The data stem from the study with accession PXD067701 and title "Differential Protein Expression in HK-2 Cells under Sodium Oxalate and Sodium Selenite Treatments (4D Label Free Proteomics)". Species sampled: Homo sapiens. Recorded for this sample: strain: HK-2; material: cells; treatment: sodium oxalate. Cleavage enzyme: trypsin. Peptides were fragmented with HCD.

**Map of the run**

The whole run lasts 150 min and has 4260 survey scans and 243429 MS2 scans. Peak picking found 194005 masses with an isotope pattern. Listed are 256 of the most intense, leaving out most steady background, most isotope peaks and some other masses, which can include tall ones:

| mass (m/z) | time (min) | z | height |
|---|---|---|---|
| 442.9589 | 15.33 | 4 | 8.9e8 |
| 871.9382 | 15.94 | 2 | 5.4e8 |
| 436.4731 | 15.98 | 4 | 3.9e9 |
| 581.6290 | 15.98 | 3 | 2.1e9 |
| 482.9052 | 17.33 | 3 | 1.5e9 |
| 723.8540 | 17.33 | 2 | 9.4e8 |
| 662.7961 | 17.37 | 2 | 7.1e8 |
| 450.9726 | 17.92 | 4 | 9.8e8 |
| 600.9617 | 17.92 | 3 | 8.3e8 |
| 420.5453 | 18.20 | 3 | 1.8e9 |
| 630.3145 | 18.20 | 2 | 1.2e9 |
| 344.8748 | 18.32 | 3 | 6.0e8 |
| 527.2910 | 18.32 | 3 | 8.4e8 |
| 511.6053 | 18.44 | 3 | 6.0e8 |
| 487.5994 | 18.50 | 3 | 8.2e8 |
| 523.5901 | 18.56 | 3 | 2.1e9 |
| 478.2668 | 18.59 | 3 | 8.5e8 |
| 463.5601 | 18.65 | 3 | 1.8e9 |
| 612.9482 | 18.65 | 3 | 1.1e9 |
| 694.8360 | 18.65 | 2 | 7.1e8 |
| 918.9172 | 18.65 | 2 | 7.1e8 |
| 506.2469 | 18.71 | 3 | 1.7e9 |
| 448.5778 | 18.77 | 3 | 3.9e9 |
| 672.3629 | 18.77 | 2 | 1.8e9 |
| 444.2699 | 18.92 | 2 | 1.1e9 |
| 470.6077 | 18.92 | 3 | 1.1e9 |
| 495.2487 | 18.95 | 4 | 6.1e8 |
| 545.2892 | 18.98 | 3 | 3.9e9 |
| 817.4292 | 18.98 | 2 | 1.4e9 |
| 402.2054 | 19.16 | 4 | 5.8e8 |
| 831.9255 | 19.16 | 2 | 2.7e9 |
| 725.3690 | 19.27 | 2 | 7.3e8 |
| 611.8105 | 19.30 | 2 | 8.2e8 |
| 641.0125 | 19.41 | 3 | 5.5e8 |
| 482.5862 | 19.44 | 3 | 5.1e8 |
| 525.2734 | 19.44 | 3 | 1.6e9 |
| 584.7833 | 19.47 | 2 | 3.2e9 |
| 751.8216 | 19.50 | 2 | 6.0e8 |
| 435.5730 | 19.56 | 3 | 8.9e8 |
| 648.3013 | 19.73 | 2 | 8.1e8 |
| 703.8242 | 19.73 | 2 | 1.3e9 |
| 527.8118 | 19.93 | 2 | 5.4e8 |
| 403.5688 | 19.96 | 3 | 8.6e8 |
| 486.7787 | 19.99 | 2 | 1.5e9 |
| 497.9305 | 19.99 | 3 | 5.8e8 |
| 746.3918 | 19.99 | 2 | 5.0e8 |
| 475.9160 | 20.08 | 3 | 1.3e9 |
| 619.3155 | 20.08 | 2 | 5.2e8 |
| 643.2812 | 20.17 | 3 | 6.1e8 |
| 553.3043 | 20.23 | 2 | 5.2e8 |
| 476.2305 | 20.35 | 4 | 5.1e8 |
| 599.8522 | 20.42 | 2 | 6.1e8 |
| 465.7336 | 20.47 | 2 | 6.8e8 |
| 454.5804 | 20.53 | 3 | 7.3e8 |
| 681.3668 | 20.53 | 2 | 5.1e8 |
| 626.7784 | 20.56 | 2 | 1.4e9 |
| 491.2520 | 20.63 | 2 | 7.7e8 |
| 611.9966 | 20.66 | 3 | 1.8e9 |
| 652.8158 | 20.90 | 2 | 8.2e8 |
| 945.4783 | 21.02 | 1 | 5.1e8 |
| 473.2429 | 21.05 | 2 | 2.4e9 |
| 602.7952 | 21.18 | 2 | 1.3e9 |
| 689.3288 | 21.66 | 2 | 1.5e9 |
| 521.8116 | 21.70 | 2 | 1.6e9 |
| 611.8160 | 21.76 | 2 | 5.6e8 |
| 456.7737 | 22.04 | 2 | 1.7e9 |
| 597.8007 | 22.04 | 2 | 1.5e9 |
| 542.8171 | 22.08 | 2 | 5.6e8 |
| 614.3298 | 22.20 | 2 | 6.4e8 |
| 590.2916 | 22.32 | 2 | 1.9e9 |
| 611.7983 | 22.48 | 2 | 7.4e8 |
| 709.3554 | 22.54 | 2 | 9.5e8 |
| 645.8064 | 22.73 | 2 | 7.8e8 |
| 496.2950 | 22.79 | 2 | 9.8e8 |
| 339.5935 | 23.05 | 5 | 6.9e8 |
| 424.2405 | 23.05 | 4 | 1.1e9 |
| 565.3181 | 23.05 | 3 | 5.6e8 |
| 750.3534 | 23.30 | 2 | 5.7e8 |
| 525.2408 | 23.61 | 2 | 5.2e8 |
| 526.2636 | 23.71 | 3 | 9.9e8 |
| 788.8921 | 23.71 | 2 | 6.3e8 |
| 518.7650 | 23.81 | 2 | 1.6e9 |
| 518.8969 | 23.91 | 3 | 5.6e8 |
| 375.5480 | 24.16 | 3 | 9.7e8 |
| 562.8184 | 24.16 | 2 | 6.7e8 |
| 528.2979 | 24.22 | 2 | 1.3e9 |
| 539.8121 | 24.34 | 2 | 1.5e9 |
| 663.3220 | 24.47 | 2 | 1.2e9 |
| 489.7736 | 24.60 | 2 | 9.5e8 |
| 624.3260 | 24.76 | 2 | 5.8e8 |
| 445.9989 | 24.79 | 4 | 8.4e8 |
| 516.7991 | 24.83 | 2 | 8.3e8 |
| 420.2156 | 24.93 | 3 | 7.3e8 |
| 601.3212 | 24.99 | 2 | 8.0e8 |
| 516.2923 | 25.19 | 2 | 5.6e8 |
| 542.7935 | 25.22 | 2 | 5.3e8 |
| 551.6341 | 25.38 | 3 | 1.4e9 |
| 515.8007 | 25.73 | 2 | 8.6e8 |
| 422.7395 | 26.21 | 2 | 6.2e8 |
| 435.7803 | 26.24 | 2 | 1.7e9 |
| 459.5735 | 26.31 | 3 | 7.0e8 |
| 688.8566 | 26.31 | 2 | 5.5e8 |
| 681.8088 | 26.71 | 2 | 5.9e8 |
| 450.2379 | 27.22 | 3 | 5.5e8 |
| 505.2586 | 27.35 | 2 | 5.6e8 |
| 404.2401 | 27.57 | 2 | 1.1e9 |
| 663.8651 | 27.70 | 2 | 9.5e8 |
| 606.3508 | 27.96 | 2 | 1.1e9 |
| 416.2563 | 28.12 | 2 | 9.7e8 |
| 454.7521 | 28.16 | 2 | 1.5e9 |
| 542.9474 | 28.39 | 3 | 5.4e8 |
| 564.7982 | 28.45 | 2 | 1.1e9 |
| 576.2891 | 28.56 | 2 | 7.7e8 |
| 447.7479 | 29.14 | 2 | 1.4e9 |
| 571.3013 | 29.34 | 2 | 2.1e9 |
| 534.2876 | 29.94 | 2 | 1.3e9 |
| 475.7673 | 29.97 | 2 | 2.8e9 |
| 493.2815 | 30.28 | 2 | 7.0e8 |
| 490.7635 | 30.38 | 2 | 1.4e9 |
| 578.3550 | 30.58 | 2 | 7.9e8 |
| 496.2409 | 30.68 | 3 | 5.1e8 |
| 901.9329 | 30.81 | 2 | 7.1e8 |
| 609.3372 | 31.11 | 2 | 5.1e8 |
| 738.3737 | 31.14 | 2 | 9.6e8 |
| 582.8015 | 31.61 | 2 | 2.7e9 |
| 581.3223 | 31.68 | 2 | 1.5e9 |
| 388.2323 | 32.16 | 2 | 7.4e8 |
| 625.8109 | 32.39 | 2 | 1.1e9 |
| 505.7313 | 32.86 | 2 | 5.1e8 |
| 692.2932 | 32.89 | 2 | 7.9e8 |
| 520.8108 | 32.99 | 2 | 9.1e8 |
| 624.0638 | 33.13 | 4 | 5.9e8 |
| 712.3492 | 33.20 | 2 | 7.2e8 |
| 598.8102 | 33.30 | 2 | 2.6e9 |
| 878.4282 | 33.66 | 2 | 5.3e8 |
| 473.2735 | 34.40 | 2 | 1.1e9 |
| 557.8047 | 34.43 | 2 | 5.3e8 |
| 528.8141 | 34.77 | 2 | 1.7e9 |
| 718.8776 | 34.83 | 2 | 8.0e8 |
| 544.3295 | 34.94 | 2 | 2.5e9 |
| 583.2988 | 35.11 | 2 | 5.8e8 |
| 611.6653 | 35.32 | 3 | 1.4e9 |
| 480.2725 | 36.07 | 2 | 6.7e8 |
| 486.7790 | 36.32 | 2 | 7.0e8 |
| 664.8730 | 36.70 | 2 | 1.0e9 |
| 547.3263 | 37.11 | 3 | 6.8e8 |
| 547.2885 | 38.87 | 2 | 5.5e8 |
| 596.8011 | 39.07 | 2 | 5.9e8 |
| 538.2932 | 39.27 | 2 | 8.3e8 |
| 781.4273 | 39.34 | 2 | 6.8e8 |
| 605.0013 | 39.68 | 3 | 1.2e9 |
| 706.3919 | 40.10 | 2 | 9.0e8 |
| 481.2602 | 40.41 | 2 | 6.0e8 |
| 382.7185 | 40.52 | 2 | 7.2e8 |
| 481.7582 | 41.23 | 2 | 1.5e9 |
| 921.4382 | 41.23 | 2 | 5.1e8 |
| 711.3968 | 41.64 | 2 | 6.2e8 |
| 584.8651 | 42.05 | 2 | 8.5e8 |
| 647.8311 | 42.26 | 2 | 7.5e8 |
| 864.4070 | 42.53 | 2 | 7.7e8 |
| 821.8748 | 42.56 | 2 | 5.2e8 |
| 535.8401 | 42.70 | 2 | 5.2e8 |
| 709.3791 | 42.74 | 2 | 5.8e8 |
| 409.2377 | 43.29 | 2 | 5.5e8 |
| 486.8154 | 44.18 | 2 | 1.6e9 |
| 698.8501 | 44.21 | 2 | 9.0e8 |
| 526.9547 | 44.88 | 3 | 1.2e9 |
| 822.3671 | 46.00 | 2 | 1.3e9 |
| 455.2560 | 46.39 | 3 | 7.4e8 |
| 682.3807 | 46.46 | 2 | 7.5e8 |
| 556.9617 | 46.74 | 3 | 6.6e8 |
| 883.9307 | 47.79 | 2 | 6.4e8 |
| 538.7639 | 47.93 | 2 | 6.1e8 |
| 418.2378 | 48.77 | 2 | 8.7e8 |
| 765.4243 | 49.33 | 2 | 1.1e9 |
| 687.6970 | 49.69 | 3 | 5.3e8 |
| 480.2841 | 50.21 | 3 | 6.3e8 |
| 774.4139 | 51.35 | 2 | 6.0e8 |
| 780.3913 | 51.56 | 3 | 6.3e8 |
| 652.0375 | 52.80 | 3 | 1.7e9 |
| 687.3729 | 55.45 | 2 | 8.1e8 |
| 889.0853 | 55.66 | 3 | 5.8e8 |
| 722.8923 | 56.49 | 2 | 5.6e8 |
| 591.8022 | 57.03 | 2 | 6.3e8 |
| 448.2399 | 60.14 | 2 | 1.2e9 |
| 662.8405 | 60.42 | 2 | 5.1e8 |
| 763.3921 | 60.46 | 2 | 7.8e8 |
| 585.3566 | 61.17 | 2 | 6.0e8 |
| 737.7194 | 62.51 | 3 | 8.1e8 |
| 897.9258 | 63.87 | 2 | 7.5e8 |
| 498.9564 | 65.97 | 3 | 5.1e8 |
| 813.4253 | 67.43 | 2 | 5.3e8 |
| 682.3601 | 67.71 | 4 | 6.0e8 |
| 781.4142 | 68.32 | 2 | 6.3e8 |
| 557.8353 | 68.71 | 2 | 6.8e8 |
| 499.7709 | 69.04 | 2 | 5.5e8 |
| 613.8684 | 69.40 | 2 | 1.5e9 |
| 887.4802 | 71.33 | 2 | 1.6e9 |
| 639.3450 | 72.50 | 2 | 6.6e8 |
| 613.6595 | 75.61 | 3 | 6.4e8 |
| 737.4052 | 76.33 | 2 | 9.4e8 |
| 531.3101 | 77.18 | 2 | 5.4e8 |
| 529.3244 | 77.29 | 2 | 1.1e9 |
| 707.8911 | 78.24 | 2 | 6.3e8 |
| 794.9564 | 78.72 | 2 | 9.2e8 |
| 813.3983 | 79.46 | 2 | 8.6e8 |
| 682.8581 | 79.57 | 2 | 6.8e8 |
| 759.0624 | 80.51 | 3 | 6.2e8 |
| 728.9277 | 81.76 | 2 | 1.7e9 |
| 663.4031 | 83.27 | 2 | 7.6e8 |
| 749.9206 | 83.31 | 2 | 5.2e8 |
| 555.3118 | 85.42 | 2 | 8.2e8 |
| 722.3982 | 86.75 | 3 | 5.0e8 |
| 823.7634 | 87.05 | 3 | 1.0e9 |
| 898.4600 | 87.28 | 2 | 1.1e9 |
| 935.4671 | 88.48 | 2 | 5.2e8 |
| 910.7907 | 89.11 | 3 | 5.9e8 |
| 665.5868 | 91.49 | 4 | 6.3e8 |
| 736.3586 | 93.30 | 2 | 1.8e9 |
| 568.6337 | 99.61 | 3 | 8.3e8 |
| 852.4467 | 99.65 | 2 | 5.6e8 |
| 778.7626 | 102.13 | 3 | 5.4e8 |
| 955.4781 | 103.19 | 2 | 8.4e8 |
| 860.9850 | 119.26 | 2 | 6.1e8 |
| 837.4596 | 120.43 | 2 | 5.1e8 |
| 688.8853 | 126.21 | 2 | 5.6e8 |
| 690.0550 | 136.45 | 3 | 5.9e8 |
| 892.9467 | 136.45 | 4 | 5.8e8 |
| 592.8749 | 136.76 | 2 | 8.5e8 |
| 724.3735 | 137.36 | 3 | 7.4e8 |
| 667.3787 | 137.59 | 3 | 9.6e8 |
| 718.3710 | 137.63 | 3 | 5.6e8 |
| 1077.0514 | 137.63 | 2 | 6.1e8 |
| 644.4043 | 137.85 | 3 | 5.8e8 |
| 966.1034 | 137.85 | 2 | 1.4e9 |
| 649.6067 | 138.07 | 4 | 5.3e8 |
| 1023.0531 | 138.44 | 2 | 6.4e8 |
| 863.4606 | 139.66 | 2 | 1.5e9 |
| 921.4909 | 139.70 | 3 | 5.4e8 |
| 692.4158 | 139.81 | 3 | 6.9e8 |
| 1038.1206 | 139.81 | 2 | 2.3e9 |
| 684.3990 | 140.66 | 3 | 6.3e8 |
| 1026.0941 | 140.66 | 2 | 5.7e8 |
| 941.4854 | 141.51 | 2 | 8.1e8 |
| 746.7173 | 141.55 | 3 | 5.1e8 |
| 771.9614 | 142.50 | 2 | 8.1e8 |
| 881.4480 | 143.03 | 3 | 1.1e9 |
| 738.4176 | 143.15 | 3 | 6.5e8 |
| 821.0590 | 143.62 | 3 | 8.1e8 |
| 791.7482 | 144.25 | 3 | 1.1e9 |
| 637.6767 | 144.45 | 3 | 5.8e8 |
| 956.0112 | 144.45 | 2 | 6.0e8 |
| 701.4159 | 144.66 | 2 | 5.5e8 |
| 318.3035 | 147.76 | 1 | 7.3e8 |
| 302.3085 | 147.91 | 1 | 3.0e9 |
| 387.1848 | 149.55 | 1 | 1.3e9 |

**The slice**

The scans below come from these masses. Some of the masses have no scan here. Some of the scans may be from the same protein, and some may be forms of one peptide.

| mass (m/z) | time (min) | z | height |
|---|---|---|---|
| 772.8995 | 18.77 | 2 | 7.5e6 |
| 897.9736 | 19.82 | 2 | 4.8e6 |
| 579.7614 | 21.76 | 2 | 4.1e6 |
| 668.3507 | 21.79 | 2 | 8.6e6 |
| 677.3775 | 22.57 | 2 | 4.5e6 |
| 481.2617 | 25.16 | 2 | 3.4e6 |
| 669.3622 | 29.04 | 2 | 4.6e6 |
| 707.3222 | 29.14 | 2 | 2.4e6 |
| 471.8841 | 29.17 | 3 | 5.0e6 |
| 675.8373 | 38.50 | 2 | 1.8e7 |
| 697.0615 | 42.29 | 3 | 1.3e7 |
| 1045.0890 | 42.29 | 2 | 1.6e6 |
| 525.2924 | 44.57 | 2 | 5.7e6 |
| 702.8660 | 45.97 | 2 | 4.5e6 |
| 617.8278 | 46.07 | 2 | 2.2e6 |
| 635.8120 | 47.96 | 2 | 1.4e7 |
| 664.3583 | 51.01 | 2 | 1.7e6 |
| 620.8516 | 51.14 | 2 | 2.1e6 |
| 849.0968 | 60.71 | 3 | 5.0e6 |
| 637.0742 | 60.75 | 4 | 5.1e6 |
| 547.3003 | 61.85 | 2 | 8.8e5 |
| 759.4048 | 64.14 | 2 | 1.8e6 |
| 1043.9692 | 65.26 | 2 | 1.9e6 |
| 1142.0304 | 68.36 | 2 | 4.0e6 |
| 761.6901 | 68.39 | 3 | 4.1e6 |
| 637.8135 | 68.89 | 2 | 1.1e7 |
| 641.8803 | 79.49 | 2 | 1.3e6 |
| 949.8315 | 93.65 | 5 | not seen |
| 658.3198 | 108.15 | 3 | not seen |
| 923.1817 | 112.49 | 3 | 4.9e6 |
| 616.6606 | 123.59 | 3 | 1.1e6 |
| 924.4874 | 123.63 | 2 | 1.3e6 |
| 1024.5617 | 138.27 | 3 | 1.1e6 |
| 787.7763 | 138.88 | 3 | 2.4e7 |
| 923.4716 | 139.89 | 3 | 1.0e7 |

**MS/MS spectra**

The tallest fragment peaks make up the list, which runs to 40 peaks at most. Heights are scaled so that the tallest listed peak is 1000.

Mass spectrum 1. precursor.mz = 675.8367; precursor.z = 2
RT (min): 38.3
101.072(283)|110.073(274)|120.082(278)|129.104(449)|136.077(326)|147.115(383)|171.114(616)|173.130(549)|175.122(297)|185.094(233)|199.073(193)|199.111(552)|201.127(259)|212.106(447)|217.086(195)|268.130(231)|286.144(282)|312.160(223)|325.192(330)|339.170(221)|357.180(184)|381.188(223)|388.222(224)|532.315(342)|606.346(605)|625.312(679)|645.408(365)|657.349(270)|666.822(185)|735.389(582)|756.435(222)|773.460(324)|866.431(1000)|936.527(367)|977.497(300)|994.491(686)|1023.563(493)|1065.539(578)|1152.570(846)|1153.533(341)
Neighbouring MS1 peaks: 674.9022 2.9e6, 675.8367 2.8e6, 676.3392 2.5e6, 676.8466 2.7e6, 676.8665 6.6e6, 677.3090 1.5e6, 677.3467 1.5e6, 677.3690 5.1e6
Peptide candidates: {"TPSAQMEGFLNR": 0.99}
Identified fragments: immonium Q (101.072), immonium F (120.082), a2 (171.114), y1 (175.122), internal PS (185.094), b2 (199.111), b3-H2O (268.130), b3 (286.144), b4-H2O (339.170), b4 (357.180), y5 (606.346), y11++ (625.312), y6 (735.389), y7 (866.431), y8 (994.491), y9 (1065.539), y10 (1152.570)

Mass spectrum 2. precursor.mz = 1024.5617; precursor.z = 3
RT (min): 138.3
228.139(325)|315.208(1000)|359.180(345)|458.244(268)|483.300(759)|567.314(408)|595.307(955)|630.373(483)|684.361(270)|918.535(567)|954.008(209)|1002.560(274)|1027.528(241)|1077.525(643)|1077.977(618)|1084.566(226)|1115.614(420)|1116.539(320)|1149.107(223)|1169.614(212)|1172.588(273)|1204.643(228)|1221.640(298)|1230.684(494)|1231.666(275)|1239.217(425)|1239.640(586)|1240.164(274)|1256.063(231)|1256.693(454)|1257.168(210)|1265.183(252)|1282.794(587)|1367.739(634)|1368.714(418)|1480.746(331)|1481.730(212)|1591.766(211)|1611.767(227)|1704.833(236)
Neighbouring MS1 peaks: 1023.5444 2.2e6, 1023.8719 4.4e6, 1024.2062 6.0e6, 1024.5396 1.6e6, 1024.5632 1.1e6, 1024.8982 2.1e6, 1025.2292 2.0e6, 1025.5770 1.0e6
Peptide candidates: {"GVAMVHPLLPGSSTIMIHDLC[Carbamidomethyl]LVFPAPAK": 0.90}
Identified fragments: b3 (228.139), y3 (315.208), b4 (359.180), b5 (458.244), y5 (483.300), a6 (567.314), b6 (595.307), y6 (630.373), y12++ (684.361), b9 (918.535), y9 (1002.560), y10 (1115.614), b23++ (1221.640), y11 (1230.684), y12 (1367.739)

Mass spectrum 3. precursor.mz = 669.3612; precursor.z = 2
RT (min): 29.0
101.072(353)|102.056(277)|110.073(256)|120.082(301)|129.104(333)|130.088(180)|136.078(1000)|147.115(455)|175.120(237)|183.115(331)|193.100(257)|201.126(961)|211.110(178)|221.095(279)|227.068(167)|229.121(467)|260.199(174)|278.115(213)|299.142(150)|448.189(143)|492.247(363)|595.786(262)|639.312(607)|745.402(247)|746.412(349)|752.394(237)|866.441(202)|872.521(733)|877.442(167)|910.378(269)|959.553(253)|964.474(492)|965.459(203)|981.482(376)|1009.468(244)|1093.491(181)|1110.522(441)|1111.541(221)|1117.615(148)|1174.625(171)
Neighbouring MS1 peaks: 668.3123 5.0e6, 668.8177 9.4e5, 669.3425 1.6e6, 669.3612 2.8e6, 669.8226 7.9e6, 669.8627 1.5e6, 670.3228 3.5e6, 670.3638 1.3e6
Peptide candidates: {"YGGTSPTAETILK": 0.99}
Identified fragments: immonium E (102.056), y1-H2O (129.104), y1-NH3 (130.088), immonium Y (136.078), y1 (147.115), a2 (193.100), b2 (221.095), y2 (260.199), b3 (278.115), b5-H2O (448.189), y8 (872.521), y9 (959.553), y11 (1117.615), y12 (1174.625)

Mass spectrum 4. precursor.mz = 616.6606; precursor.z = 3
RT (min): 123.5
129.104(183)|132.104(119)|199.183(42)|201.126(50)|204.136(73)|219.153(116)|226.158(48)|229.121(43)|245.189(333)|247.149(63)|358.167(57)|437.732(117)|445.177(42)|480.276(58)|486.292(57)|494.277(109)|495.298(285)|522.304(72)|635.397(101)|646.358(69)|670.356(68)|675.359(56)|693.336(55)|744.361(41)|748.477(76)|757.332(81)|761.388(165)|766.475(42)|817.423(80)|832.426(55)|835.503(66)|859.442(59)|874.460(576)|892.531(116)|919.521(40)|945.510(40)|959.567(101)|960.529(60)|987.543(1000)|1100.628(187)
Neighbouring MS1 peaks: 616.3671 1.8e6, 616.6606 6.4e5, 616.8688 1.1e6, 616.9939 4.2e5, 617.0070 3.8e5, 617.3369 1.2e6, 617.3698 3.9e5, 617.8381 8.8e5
Peptide candidates: {"FVLDEIDAALDNTNIGK": 0.90}
Identified fragments: y1-H2O (129.104), y2 (204.136), a2 (219.153), b2 (247.149), internal LDE (358.167), y6 (646.358), y7-NH3 (744.361), y7 (761.388), y9 (945.510)

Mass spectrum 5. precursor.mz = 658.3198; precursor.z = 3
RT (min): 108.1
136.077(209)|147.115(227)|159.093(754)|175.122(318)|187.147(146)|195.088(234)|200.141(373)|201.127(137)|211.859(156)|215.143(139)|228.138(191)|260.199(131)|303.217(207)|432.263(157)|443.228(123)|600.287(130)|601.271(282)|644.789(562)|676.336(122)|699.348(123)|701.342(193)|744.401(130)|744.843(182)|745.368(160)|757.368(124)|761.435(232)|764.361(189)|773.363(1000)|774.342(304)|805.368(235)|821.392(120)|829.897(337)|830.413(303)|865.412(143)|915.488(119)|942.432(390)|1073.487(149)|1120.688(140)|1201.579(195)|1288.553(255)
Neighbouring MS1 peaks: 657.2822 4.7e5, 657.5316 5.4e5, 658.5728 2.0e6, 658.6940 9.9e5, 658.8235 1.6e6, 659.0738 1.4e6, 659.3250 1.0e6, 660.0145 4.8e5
Peptide candidates: {"IEELNDLDMQLYDYAK": 0.55}
Identified fragments: immonium Y (136.077), y1 (147.115), y2-H2O (200.141), y2-NH3 (201.127), a2 (215.143), y12++ (744.843), b8 (942.432), b9 (1073.487)

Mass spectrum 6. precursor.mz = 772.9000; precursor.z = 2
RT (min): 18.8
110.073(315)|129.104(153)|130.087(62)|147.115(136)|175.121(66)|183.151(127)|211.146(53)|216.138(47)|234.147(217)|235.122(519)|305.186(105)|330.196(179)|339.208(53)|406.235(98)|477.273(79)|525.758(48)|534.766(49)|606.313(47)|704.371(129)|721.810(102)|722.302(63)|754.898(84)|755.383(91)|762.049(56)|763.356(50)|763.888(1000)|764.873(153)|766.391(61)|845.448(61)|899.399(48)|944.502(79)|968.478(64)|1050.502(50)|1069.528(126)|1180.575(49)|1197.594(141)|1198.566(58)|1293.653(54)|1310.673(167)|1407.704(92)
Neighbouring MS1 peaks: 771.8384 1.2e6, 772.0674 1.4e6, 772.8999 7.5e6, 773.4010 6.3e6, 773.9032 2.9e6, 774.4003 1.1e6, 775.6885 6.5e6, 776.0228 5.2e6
Peptide candidates: {"HPIQTSFQEATASK": 0.99}
Identified fragments: immonium H (110.073), y1-H2O (129.104), y1-NH3 (130.087), y1 (147.115), internal PI-CO (183.151), internal PI (211.146), y2-H2O (216.138), y2 (234.147), b2 (235.122), y3 (305.186), b3-H2O (330.196), internal PIQ (339.208), y4 (406.235), y5 (477.273), b9-H2O++ (525.758), b9++ (534.766), y6 (606.313), y13++ (704.371), parent-H2O++ (763.888), y9 (968.478), b9-H2O (1050.502), y10 (1069.528), y11 (1197.594), y12-NH3 (1293.653), y12 (1310.673)

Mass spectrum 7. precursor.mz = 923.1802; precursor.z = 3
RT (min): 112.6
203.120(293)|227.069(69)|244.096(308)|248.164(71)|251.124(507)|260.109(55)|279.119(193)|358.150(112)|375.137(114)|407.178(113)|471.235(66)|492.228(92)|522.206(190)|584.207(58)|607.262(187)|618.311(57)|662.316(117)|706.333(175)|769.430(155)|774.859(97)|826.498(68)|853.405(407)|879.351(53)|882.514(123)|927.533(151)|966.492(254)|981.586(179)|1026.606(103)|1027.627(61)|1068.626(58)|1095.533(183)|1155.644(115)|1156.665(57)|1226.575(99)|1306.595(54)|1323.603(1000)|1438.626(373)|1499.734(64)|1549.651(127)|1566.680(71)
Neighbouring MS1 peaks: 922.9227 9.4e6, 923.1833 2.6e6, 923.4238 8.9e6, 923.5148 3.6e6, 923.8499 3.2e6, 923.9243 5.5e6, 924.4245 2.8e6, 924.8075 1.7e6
Peptide candidates: {"TGVAVARAVGSVTVYYEVAGHLRTYK": 0.60}
Identified fragments: b10 (882.514), y8-H2O (927.533), b12 (1068.626), y10-H2O (1155.644), y12 (1499.734)

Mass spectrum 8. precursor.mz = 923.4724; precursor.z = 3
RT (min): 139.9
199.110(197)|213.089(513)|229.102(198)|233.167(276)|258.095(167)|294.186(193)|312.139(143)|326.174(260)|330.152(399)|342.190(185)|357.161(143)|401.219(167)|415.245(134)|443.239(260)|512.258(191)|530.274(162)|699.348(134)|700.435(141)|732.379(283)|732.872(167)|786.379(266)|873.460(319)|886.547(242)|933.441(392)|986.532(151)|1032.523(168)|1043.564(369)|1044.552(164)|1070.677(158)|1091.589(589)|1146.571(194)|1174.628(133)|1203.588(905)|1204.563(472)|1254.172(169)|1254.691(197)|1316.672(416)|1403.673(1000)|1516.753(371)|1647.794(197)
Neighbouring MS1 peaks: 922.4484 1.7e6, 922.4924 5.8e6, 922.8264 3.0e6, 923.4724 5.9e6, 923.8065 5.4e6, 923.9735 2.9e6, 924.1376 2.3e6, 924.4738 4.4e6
Peptide candidates: {"PC[Carbamidomethyl]VIVSNHQSILDMMGLMEVLPER": 0.90}
Identified fragments: b2 (258.095), b3 (357.161), y3 (401.219), b13++ (732.379), y7 (873.460), y8 (986.532), y9 (1043.564), y10 (1174.628), y12-NH3 (1403.673), y13-NH3 (1516.753)

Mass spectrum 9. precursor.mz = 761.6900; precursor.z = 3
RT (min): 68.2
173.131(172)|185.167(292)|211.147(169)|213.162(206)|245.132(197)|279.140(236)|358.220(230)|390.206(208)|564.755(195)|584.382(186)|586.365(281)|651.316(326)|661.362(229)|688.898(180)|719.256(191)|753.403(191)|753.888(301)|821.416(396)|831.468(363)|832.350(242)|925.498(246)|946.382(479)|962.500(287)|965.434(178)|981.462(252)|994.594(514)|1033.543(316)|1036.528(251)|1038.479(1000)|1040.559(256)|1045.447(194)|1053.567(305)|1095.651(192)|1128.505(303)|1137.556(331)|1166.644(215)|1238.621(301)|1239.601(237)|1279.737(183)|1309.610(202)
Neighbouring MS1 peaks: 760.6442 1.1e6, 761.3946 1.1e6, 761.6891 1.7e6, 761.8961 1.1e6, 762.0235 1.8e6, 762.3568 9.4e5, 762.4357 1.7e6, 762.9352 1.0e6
Peptide candidates: {"VPDSC[Carbamidomethyl]C[Carbamidomethyl]INVTVGC[Carbamidomethyl]GINFNEK": 0.90}
Identified fragments: y3 (390.206), y5 (651.316), b6 (719.256), y7 (821.416), b7 (832.350), b8 (946.382), y8 (981.462), y9 (1038.479), b9 (1045.447), b10-H2O (1128.505), y10 (1137.556)

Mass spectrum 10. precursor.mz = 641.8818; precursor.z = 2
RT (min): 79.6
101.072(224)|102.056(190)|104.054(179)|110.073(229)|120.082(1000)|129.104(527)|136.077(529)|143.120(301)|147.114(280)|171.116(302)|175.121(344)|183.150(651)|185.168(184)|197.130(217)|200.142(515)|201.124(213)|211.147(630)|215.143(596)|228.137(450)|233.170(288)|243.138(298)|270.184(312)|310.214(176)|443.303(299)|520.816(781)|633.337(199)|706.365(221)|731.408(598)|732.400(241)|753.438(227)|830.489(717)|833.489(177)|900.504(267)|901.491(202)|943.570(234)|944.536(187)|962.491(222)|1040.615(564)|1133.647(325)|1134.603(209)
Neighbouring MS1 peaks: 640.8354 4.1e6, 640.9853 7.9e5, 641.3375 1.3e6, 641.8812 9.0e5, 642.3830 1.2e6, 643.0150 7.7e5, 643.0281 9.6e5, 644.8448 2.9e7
Peptide candidates: {"LEPLVNDLTLR": 0.99}
Identified fragments: immonium E (102.056), y1 (175.121), a2 (215.143), b2 (243.138), internal PLV (310.214), y9++ (520.816), y6 (731.408), y7 (830.489), y8 (943.570), y9 (1040.615)

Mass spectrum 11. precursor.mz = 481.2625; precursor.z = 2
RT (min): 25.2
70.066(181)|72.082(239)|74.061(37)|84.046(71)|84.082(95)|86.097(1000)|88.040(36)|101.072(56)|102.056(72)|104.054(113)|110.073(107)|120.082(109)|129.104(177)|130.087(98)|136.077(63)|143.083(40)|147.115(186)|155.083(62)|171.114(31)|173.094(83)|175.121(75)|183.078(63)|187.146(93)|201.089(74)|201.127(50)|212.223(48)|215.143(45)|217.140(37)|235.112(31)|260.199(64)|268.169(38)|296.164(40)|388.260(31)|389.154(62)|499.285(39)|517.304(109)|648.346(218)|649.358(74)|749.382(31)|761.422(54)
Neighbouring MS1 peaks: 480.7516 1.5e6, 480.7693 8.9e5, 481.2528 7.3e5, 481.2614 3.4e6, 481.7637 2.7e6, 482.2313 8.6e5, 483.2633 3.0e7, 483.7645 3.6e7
Peptide candidates: {"EAIMEQLK": 0.99}
Identified fragments: immonium E-H2O (84.046), immonium K-NH3 (84.082), immonium L/I (86.097), immonium Q (101.072), a1 (102.056), immonium M (104.054), y1-H2O (129.104), y1-NH3 (130.087), y1 (147.115), a2 (173.094), b2-H2O (183.078), b2 (201.089), y2 (260.199), b3-H2O (296.164), y3 (388.260), internal MEQ (389.154), y4 (517.304), y5 (648.346), y6 (761.422)

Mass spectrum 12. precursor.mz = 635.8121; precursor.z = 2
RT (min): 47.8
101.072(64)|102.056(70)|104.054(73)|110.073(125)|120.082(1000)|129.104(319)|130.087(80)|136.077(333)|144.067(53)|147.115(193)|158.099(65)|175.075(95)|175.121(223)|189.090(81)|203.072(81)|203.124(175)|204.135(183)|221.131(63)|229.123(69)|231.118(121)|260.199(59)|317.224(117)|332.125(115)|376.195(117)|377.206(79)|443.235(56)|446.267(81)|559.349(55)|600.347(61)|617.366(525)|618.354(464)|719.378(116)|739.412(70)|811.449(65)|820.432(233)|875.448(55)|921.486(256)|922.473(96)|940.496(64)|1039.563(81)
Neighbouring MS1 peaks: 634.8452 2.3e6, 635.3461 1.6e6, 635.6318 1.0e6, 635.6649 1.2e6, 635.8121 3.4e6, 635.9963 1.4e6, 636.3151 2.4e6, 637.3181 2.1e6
Peptide candidates: {"DSFTTC[Carbamidomethyl]IELGK": 0.99}
Identified fragments: immonium E (102.056), immonium F (120.082), y1-H2O (129.104), y1-NH3 (130.087), y1 (147.115), a2 (175.075), b2 (203.072), y2 (204.135), y3 (317.224), b3-H2O (332.125), y4 (446.267), y5 (559.349), y6 (719.378), y7 (820.432), y8 (921.486)

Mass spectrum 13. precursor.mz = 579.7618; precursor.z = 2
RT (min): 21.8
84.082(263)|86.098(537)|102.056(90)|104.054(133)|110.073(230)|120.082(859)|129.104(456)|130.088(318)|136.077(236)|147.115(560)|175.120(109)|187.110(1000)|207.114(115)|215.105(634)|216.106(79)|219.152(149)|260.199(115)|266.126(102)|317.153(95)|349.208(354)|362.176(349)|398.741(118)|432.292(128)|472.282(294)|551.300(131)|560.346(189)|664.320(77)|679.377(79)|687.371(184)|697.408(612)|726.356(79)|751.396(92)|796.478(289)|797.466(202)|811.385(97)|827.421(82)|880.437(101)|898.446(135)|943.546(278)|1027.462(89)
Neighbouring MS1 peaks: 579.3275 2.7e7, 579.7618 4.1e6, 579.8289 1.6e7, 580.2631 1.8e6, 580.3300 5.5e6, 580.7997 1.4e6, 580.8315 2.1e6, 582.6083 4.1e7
Peptide candidates: {"MSEFNNNFR": 0.75}
Identified fragments: immonium E (102.056), immonium M (104.054), immonium F (120.082), y1 (175.120), y5 (664.320), y6 (811.385), y8 (1027.462)

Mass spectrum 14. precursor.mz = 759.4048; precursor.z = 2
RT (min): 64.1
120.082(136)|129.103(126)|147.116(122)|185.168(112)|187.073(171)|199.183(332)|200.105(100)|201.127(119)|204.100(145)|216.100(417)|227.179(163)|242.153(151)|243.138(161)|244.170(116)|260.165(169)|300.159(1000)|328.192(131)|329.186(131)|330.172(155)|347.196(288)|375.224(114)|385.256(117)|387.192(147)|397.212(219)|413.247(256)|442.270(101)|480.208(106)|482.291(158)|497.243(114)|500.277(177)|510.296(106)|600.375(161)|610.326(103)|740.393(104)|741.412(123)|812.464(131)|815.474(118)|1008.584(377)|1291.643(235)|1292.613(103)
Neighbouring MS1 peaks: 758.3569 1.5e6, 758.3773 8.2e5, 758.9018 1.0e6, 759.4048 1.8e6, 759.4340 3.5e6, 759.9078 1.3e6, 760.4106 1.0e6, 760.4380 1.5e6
Peptide candidates: {"IIDETMAQLQDLK": 0.90}
Identified fragments: y1-H2O (129.103), y1 (147.116), a2 (199.183), b2 (227.179), y3 (375.224), y7 (815.474), y11 (1291.643)

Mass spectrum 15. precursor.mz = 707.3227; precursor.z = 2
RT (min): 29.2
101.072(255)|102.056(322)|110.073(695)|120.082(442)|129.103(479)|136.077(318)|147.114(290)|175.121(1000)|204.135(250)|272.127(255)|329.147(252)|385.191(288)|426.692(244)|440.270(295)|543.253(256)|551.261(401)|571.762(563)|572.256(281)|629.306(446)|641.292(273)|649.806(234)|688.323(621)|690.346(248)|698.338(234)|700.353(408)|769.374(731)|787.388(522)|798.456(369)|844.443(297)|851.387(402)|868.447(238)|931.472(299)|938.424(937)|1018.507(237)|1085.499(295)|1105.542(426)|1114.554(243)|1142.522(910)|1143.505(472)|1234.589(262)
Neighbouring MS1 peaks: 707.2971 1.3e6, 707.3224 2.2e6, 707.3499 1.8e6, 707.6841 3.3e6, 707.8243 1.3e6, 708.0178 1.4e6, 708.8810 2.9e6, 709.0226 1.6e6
Peptide candidates: {"DGVGFSYHNFDR": 0.99}
Identified fragments: immonium H (110.073), immonium F (120.082), immonium Y (136.077), y1 (175.121), b3 (272.127), b4 (329.147), y8++ (543.253), y4 (551.261), y9++ (571.762), y11-NH3++ (641.292), y11++ (649.806), y5 (688.323), y6 (851.387), y7 (938.424), y8 (1085.499), y9 (1142.522)

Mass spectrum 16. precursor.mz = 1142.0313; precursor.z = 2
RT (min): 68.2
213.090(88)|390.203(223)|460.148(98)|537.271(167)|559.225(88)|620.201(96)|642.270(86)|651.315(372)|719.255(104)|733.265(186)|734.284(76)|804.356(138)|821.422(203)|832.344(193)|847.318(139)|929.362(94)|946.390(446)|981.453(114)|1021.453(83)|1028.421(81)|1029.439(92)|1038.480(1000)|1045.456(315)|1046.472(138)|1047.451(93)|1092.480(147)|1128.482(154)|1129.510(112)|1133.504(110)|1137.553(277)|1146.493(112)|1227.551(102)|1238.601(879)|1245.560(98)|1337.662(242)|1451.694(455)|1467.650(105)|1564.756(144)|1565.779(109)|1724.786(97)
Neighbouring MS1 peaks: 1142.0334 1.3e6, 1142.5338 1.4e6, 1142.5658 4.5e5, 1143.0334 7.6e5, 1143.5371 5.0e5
The same neutral mass as scan 9, at another charge and at about the same time. Shared peaks include scan 9's b8, b9, y3, y5, y7, y8, y9 and y10.
Peptide candidates: {"VPDSC[Carbamidomethyl]C[Carbamidomethyl]INVTVGC[Carbamidomethyl]GINFNEK": 0.99}
Identified fragments: internal PD (213.090), y3 (390.203), y4 (537.271), b5 (559.225), y5 (651.315), b6 (719.255), internal PDSC[Carbamidomethyl]C[Carbamidomethyl]I (733.265), y7 (821.422), b7 (832.344), b8-NH3 (929.362), b8 (946.390), y8 (981.453), y9-NH3 (1021.453), b9-NH3 (1028.421), y9 (1038.480), b9 (1045.456), y19++ (1092.480), b10-H2O (1128.482), parent-NH3++ (1133.504), y10 (1137.553), b10 (1146.493), b11-H2O (1227.551), y11 (1238.601), b11 (1245.560), y12 (1337.662), y13 (1451.694), y14 (1564.756), y15 (1724.786)

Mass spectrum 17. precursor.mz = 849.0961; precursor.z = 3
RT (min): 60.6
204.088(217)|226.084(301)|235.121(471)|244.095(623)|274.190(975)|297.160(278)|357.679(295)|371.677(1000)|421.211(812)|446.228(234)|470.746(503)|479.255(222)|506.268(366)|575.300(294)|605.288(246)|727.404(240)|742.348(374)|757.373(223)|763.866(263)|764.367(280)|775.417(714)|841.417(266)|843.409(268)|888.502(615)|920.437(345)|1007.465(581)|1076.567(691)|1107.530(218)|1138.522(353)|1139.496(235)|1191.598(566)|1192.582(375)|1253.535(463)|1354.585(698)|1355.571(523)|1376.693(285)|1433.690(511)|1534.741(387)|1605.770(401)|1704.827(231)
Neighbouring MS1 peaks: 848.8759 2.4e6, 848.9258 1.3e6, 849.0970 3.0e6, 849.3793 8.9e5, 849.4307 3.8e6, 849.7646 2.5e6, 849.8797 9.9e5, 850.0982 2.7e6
Peptide candidates: {"HPNQQHVVATGGQDGMLSIWDVR": 0.99}
Identified fragments: b2 (235.121), internal QD (244.095), y2 (274.190), b6++ (371.677), b7++ (421.211), b8++ (470.746), b9++ (506.268), y4 (575.300), b5 (605.288), b6 (742.348), b15++ (763.866), b15++ isotope (764.367), y6 (775.417), b7 (841.417), parent-NH3+++ (843.409), y7 (888.502), b18-H2O++ (920.437), y9 (1076.567), y10 (1191.598), y12 (1376.693), y13 (1433.690), y14 (1534.741), y15 (1605.770)

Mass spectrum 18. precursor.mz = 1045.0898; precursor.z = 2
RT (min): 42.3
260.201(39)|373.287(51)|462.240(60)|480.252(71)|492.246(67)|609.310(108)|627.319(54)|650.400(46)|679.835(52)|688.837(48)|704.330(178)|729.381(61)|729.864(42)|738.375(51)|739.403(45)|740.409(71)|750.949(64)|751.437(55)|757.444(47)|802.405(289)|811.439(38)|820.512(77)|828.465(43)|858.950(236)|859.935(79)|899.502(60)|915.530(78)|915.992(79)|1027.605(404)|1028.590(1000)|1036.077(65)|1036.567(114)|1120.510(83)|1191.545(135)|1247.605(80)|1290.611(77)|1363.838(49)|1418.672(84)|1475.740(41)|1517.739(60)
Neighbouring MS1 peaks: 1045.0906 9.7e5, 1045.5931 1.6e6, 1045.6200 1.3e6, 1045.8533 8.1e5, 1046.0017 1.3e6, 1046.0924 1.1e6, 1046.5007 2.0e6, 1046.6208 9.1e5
Peptide candidates: {"LATSTDHGHNLQTVQLLIK": 0.85}
Identified fragments: y2 (260.201), y3 (373.287), b13-H2O++ (679.835), b13++ (688.837), b14-H2O++ (729.381), b14-NH3++ (729.864), b14++ (738.375), y13++ (750.949), b15++ (802.405), b16++ (858.950), parent-H2O++ (1036.077), parent-NH3++ (1036.567), y12 (1363.838), b14 (1475.740)

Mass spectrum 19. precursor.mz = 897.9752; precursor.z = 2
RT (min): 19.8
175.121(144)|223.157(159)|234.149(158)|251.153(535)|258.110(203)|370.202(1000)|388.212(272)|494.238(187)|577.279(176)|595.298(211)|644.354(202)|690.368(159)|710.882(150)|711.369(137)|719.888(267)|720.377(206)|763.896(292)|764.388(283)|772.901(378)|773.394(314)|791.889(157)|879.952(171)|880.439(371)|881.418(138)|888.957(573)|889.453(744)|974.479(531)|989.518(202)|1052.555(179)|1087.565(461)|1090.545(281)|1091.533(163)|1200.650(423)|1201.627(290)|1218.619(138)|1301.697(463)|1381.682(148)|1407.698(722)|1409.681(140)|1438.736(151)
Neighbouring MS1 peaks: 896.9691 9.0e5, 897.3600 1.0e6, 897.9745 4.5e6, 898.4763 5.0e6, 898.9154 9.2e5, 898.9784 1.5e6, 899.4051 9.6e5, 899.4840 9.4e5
Peptide candidates: {"HLHPIQTSFQEATASK": 0.90}
Identified fragments: a2 (223.157), y2 (234.149), b2 (251.153), internal QE (258.110), b3-H2O (370.202), b3 (388.212), b10++ (595.298), y14-H2O++ (763.896), y14-NH3++ (764.388), y14++ (772.901), parent-H2O++ (888.957), parent-NH3++ (889.453), y13 (1407.698)

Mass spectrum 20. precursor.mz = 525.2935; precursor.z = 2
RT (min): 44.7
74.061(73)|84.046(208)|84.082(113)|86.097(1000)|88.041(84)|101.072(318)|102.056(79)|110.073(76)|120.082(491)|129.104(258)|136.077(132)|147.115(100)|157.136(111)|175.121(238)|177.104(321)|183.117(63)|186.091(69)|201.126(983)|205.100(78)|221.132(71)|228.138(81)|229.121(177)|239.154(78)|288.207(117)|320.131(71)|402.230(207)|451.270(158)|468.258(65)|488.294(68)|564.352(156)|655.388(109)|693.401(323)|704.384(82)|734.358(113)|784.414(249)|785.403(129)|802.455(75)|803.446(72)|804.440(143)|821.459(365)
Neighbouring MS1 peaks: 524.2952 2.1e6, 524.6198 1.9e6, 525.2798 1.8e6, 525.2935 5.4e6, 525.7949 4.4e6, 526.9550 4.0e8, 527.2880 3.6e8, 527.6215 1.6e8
Peptide candidates: {"DIQELYIR": 0.99}
Identified fragments: immonium E-H2O (84.046), immonium L/I (86.097), a1 (88.041), immonium Q (101.072), immonium E (102.056), immonium Y (136.077), y1 (175.121), a2 (201.126), b2 (229.121), y2 (288.207), y6-H2O++ (402.230), y3 (451.270), y4 (564.352), y5 (693.401), y6-H2O (803.446), y6-NH3 (804.440), y6 (821.459)

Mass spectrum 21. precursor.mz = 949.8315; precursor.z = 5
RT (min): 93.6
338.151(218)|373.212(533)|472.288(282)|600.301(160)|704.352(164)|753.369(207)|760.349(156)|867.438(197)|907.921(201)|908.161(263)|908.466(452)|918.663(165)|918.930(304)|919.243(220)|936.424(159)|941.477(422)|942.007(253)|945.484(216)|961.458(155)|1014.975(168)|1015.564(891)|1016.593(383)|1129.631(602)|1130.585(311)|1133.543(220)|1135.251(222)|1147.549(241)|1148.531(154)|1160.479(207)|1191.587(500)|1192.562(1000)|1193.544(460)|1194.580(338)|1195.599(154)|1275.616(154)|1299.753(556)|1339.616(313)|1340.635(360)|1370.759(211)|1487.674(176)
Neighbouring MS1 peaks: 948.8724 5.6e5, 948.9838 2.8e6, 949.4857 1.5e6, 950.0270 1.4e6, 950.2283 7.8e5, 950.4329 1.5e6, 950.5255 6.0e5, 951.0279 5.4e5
Peptide candidates: {"AHEAEMWEVHFHPSNPEHLFTC[Carbamidomethyl]SEDGSLWHWDASTDVPEK": 0.60}
Identified fragments: b3 (338.151), y3 (373.212), y4 (472.288), b19+++ (760.349), y9 (961.458), y10 (1147.549)

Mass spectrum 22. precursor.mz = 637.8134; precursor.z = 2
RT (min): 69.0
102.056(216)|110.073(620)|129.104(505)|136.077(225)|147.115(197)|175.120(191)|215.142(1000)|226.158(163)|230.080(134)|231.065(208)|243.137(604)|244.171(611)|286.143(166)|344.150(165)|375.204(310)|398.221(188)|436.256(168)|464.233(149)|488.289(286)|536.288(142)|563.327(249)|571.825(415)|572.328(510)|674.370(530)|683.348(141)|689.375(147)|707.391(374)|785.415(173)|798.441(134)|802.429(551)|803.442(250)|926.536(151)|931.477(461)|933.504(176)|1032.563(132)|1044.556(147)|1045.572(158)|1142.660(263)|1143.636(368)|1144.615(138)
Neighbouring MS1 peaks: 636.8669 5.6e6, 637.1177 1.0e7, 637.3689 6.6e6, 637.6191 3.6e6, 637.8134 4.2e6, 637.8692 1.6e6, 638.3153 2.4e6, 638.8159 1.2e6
Peptide candidates: {"DDLEQWIAER": 0.99}
Identified fragments: immonium E (102.056), y1 (175.120), b2 (231.065), b3 (344.150), y3 (375.204), y4 (488.289), y5 (674.370), y6 (802.429), y7 (931.477), y8 (1044.556)

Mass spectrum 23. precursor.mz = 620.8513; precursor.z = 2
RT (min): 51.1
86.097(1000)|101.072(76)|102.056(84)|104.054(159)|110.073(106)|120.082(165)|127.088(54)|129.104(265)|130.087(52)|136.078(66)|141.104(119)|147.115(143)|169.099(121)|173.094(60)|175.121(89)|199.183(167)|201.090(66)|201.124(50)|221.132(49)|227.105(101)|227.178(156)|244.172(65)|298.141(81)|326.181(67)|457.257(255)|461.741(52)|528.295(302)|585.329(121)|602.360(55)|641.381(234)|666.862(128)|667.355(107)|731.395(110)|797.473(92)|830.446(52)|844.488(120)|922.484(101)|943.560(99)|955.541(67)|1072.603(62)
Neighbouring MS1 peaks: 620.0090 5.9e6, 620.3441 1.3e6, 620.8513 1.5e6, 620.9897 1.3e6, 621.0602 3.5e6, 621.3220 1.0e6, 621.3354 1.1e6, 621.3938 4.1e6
Peptide candidates: {"APEVLENLEVK": 0.99}
Identified fragments: immonium L/I (86.097), immonium E (102.056), y1-H2O (129.104), y1-NH3 (130.087), a2 (141.104), y1 (147.115), b2 (169.099), b3 (298.141), y9-NH3++ (528.295), y10++ (585.329), y5 (602.360), y6 (731.395), y7 (844.488), y8 (943.560), y9 (1072.603)

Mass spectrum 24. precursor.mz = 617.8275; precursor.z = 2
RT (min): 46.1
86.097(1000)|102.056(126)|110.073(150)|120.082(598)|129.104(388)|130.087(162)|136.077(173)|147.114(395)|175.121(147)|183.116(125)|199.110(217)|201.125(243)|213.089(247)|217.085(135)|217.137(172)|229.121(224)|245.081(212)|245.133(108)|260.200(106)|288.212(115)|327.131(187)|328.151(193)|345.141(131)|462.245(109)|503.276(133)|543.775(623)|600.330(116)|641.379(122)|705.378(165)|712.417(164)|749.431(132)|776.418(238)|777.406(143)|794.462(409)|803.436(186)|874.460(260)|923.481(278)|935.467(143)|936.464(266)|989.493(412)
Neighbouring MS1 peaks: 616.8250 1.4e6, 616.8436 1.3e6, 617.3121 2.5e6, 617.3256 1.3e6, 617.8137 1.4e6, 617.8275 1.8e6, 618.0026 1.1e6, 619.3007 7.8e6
Peptide candidates: {"DEIQVQVFEK": 0.25}
Identified fragments: immonium L/I (86.097), immonium E (102.056), immonium F (120.082), y1-H2O (129.104), y1-NH3 (130.087), y1 (147.114), a2 (217.085), b2 (245.081), y6 (749.431)

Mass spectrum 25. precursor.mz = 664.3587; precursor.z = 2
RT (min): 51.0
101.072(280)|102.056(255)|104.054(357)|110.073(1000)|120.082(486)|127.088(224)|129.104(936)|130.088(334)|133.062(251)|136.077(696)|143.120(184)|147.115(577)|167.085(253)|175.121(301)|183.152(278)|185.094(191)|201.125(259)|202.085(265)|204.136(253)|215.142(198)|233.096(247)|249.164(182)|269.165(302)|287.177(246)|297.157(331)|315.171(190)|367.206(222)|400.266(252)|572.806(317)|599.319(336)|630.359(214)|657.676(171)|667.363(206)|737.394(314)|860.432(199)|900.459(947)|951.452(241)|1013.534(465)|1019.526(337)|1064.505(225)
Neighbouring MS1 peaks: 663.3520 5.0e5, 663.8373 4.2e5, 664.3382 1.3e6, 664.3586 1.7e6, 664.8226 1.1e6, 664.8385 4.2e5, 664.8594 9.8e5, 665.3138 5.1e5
Peptide candidates: {"GGSLLYEQLGYK": 0.90}
Identified fragments: immonium Q (101.072), immonium E (102.056), y1-H2O (129.104), y1-NH3 (130.088), immonium Y (136.077), y1 (147.115), b3 (202.085), a4 (287.177), b4-H2O (297.157), b4 (315.171), y3 (367.206), y6 (737.394), y7 (900.459)

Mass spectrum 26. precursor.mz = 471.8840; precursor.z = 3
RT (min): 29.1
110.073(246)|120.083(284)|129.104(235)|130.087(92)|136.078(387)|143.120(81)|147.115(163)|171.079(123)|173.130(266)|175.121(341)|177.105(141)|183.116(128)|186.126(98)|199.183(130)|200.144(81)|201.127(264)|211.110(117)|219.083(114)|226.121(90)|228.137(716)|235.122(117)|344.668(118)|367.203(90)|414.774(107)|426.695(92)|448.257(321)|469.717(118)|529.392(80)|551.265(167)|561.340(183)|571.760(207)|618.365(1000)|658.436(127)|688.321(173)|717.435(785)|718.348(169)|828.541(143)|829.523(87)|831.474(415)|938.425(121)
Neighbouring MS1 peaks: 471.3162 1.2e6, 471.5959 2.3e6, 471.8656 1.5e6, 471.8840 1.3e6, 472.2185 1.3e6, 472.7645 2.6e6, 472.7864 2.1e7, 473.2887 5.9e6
Same neutral mass as scan 15, in a different charge state and at about the same time. Shared peaks include that scan's y1, y4, y5, y7 and y9++.
Peptide candidates: {"DGVGFSYHNFDR": 0.85}
Identified fragments: immonium H (110.073), immonium F (120.083), immonium Y (136.078), y1 (175.121), y5++ (344.668), y7++ (469.717), y4 (551.265), y9++ (571.760), y5 (688.321), y7 (938.425)

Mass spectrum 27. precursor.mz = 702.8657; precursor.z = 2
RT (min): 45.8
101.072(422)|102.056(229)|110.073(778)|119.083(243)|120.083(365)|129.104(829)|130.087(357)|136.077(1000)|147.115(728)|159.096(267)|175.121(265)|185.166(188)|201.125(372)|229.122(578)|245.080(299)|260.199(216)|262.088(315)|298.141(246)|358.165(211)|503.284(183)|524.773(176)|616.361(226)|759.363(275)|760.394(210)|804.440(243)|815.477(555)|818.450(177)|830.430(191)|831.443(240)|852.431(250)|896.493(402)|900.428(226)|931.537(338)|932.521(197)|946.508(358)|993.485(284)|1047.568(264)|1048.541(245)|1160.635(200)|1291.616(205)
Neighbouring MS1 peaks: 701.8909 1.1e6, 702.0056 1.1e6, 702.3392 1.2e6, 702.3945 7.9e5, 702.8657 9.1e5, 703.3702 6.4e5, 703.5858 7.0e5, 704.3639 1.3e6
Against scan 14, the neutral mass is about 113.08 Da lighter. The peaks in common include that scan's y1, y7 and y11.
Peptide candidates: {"IDETMAQLQDLK": 0.99}
Identified fragments: immonium Q (101.072), immonium E (102.056), y1-H2O (129.104), y1-NH3 (130.087), y1 (147.115), a2 (201.125), b2 (229.122), y2 (260.199), b3 (358.165), y4 (503.284), y5 (616.361), y7 (815.477), y8 (946.508), y9 (1047.568), y11 (1291.616)

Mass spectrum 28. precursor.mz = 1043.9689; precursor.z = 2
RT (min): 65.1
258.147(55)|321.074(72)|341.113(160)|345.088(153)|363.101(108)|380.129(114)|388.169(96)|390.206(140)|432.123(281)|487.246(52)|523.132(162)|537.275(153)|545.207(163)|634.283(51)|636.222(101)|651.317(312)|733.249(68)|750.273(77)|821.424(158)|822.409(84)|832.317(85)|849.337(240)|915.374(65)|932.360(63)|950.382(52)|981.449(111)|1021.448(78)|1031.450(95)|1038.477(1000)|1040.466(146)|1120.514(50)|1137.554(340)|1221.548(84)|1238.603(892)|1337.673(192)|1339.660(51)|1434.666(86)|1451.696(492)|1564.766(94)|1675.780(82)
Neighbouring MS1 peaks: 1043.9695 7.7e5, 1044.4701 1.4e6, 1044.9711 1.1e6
Compared with scan 16, this peptide measures about 196.12 Da lighter. Recurring here: that scan's y7, y8, y9, y10, y11, y12, y13 and y14. Moved by the same mass: scan 16's b5 to 363.101 (b3 here), b6 to 523.132 (b4 here), b7 to 636.222 (b5 here), b8 to 750.273 (b6 here), b9 to 849.337 (b7 here).
Peptide candidates: {"DSC[Carbamidomethyl]C[Carbamidomethyl]INVTVGC[Carbamidomethyl]GINFNEK": 0.99}
Identified fragments: y2-H2O (258.147), internal C[Carbamidomethyl]C[Carbamidomethyl] (321.074), b3-H2O (345.088), b3 (363.101), internal C[Carbamidomethyl]IN (388.169), y3 (390.206), b4 (523.132), y4 (537.275), y5-NH3 (634.283), b5 (636.222), y5 (651.317), b6-NH3 (733.249), b6 (750.273), y7 (821.424), b7-NH3 (832.317), b7 (849.337), b8-H2O (932.360), b8 (950.382), y8 (981.449), y9-NH3 (1021.448), b9-H2O (1031.450), y9 (1038.477), y10-NH3 (1120.514), y10 (1137.554), y11-NH3 (1221.548), y11 (1238.603), y12 (1337.673), y13-NH3 (1434.666), y13 (1451.696), y14 (1564.766)

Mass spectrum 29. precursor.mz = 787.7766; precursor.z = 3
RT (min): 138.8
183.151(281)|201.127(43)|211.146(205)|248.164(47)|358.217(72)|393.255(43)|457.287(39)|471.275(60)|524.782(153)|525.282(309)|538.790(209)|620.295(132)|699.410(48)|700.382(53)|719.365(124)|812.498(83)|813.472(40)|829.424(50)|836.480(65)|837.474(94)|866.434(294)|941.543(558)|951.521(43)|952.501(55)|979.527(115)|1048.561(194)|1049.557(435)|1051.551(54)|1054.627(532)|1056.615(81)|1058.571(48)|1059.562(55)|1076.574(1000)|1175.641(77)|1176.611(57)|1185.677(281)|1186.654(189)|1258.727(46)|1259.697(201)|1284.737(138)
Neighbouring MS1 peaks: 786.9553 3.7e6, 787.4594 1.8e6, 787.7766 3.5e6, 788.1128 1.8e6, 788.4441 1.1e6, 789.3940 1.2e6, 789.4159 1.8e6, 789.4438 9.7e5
Peptide candidates: {"LEFIQPNVISGIPIYRVMDR selected as M+1": 0.55}
Identified fragments: y8++ (525.282), y7 (952.501), y8 (1049.557), y18++ (1059.562)

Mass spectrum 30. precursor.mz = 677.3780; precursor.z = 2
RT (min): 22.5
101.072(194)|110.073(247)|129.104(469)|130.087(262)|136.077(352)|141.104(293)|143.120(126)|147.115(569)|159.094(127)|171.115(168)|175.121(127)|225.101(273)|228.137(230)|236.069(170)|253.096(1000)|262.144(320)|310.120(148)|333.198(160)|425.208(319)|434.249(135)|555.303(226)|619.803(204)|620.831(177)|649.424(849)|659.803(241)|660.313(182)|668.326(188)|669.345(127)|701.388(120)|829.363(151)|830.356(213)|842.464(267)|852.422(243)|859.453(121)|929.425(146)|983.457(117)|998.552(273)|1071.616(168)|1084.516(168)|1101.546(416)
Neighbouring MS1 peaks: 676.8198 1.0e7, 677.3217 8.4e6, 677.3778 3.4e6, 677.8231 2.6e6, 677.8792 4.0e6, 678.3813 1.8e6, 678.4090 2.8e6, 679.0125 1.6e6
Peptide candidates: {"INQGVSHALTWK": 0.99}
Identified fragments: immonium Q (101.072), immonium H (110.073), y1-H2O (129.104), y1-NH3 (130.087), y1 (147.115), immonium W (159.094), b2 (228.137), y2 (333.198), y3 (434.249), y10-NH3++ (555.303), y11++ (620.831), y7 (842.464), y9 (998.552)

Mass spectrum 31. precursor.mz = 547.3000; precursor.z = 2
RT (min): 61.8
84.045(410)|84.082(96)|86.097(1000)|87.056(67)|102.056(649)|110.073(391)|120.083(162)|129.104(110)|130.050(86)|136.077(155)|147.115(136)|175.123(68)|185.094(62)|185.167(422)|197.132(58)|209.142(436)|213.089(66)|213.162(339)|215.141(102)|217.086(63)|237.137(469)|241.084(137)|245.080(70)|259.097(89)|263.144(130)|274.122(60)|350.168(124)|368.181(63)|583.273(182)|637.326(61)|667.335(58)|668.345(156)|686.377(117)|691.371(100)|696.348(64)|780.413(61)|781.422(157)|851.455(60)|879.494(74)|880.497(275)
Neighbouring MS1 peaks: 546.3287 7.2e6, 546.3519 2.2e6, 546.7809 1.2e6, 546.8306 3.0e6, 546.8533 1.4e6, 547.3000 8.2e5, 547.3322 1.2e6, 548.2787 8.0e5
Peptide candidates: {"EITIEVFDK": 0.30}
Identified fragments: immonium E-H2O (84.045), immonium K-NH3 (84.082), immonium L/I (86.097), a1 (102.056), immonium F (120.083), y1-H2O (129.104), y1 (147.115), a2 (215.141), y5 (637.326), y7 (851.455)

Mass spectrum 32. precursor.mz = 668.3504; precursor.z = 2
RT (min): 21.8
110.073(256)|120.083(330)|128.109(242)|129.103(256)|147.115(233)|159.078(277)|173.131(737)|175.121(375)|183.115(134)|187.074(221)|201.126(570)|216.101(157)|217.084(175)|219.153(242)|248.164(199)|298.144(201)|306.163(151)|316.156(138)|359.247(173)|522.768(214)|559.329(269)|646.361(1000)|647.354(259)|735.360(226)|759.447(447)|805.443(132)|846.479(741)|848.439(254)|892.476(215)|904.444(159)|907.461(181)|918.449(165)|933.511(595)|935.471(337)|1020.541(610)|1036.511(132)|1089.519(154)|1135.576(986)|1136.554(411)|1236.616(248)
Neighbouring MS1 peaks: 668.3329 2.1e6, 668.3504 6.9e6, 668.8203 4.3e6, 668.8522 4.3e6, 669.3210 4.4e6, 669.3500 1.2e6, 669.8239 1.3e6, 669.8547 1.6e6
Peptide candidates: {"VTDSSSLSAEAIR": 0.99}
Identified fragments: internal SA (159.078), a2 (173.131), y1 (175.121), b2-H2O (183.115), b2 (201.126), internal TD (217.084), b3-H2O (298.144), b3 (316.156), y3 (359.247), y5 (559.329), y6 (646.361), y7 (759.447), y8 (846.479), y9 (933.511), y10 (1020.541), y11 (1135.576), y12 (1236.616)

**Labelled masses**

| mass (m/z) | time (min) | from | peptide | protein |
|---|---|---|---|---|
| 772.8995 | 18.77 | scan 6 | HPIQTSFQEATASK | NUP210 |
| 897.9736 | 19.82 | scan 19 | HLHPIQTSFQEATASK | NUP210 |
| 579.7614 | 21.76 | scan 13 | MSEFNNNFR (uncertain) | CD63, if the peptide is right |
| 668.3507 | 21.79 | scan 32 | VTDSSSLSAEAIR | SPTBN1 |
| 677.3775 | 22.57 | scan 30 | INQGVSHALTWK | IPO7 |
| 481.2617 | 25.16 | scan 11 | EAIMEQLK | IKBIP (or a close relative) |
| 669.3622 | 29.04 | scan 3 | YGGTSPTAETILK | STAU1 |
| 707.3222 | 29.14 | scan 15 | DGVGFSYHNFDR | MRC2 |
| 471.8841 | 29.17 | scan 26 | DGVGFSYHNFDR | MRC2 |
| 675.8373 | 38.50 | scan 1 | TPSAQMEGFLNR | SPTBN1 |
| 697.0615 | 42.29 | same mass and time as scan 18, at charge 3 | LATSTDHGHNLQTVQLLIK | SPTBN1 |
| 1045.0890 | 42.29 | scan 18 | LATSTDHGHNLQTVQLLIK | SPTBN1 |
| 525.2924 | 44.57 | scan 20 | DIQELYIR | NUP210 |
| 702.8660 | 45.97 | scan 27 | IDETMAQLQDLK | SMC1A |
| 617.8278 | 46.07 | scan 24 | DEIQVQVFEK (only a guess) | NUP210, if the peptide is right |
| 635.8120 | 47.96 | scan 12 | DSFTTC[Carbamidomethyl]IELGK | SPTBN1 |
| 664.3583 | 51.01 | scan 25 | GGSLLYEQLGYK | SLC38A2 |
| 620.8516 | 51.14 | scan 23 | APEVLENLEVK | NUP210 |
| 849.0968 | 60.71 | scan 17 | HPNQQHVVATGGQDGMLSIWDVR | NUP43 |
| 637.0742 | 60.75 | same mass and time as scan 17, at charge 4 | HPNQQHVVATGGQDGMLSIWDVR | NUP43 |
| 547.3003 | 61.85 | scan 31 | EITIEVFDK (only a guess) | NUP210, if the peptide is right |
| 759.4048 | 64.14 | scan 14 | IIDETMAQLQDLK | SMC1A |
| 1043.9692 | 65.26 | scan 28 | DSC[Carbamidomethyl]C[Carbamidomethyl]INVTVGC[Carbamidomethyl]GINFNEK | CD63 |
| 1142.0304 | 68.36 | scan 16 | VPDSC[Carbamidomethyl]C[Carbamidomethyl]INVTVGC[Carbamidomethyl]GINFNEK | CD63 |
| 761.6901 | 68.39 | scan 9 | VPDSC[Carbamidomethyl]C[Carbamidomethyl]INVTVGC[Carbamidomethyl]GINFNEK | CD63 |
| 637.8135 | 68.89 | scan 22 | DDLEQWIAER | SPTBN1 |
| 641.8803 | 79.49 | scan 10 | LEPLVNDLTLR | IKBIP |
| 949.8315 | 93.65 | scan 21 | AHEAEMWEVHFHPSNPEHLFTC[Carbamidomethyl]SEDGSLWHWDASTDVPEK (uncertain) | NUP43, if the peptide is right |
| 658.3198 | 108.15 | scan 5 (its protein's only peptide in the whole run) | IEELNDLDMQLYDYAK (uncertain) | HS6ST1, if the peptide is right (rests on one peptide) |
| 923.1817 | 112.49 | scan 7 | TGVAVARAVGSVTVYYEVAGHLRTYK (uncertain) | NUP210, if the peptide is right |
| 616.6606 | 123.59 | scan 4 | FVLDEIDAALDNTNIGK | SMC1A |
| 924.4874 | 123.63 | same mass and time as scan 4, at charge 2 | FVLDEIDAALDNTNIGK | SMC1A |
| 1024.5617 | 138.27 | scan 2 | GVAMVHPLLPGSSTIMIHDLC[Carbamidomethyl]LVFPAPAK | NUP210 |
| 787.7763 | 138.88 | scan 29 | LEFIQPNVISGIPIYRVMDR selected as M+1 (uncertain) | BCKDHA, if the peptide is right |
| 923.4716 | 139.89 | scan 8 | PC[Carbamidomethyl]VIVSNHQSILDMMGLMEVLPER | AGPAT2 |

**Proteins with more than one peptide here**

- Scans 1, 12, 18, 22 and 32: 5 peptides of Spectrin beta chain, non-erythrocytic 1 (SPTBN1, Q01082). These scans cover residues 1507-1525, 1552-1564, 1708-1717, 1965-1975 and 2195-2206 of its 2364 residues.
- Scans 2, 6, 19, 20 and 23: 5 peptides of Nuclear pore membrane glycoprotein 210 (NUP210, Q8TEM1). These scans cover residues 942-970, 977-984, 1561-1576 and 1714-1724 of its 1887 residues. Scans 7, 24 and 31 may belong here too.
- Scans 4, 14 and 27: 3 peptides of Structural maintenance of chromosomes protein 1A (SMC1A, Q14683). These scans cover residues 862-874 and 1153-1169 of its 1233 residues.
- Scans 9, 16 and 28: 2 peptides of CD63 antigen (CD63, P08962). These scans cover residues 165-184 of its 238 residues. Scan 13 may belong here too.
- Scans 10 and 11: 2 peptides of Inhibitor of nuclear factor kappa-B kinase-interacting protein (IKBIP, Q70UQ0). These scans cover residues 104-111 and 294-304 of its 350 residues. 1 of the peptides could also come from a close relative.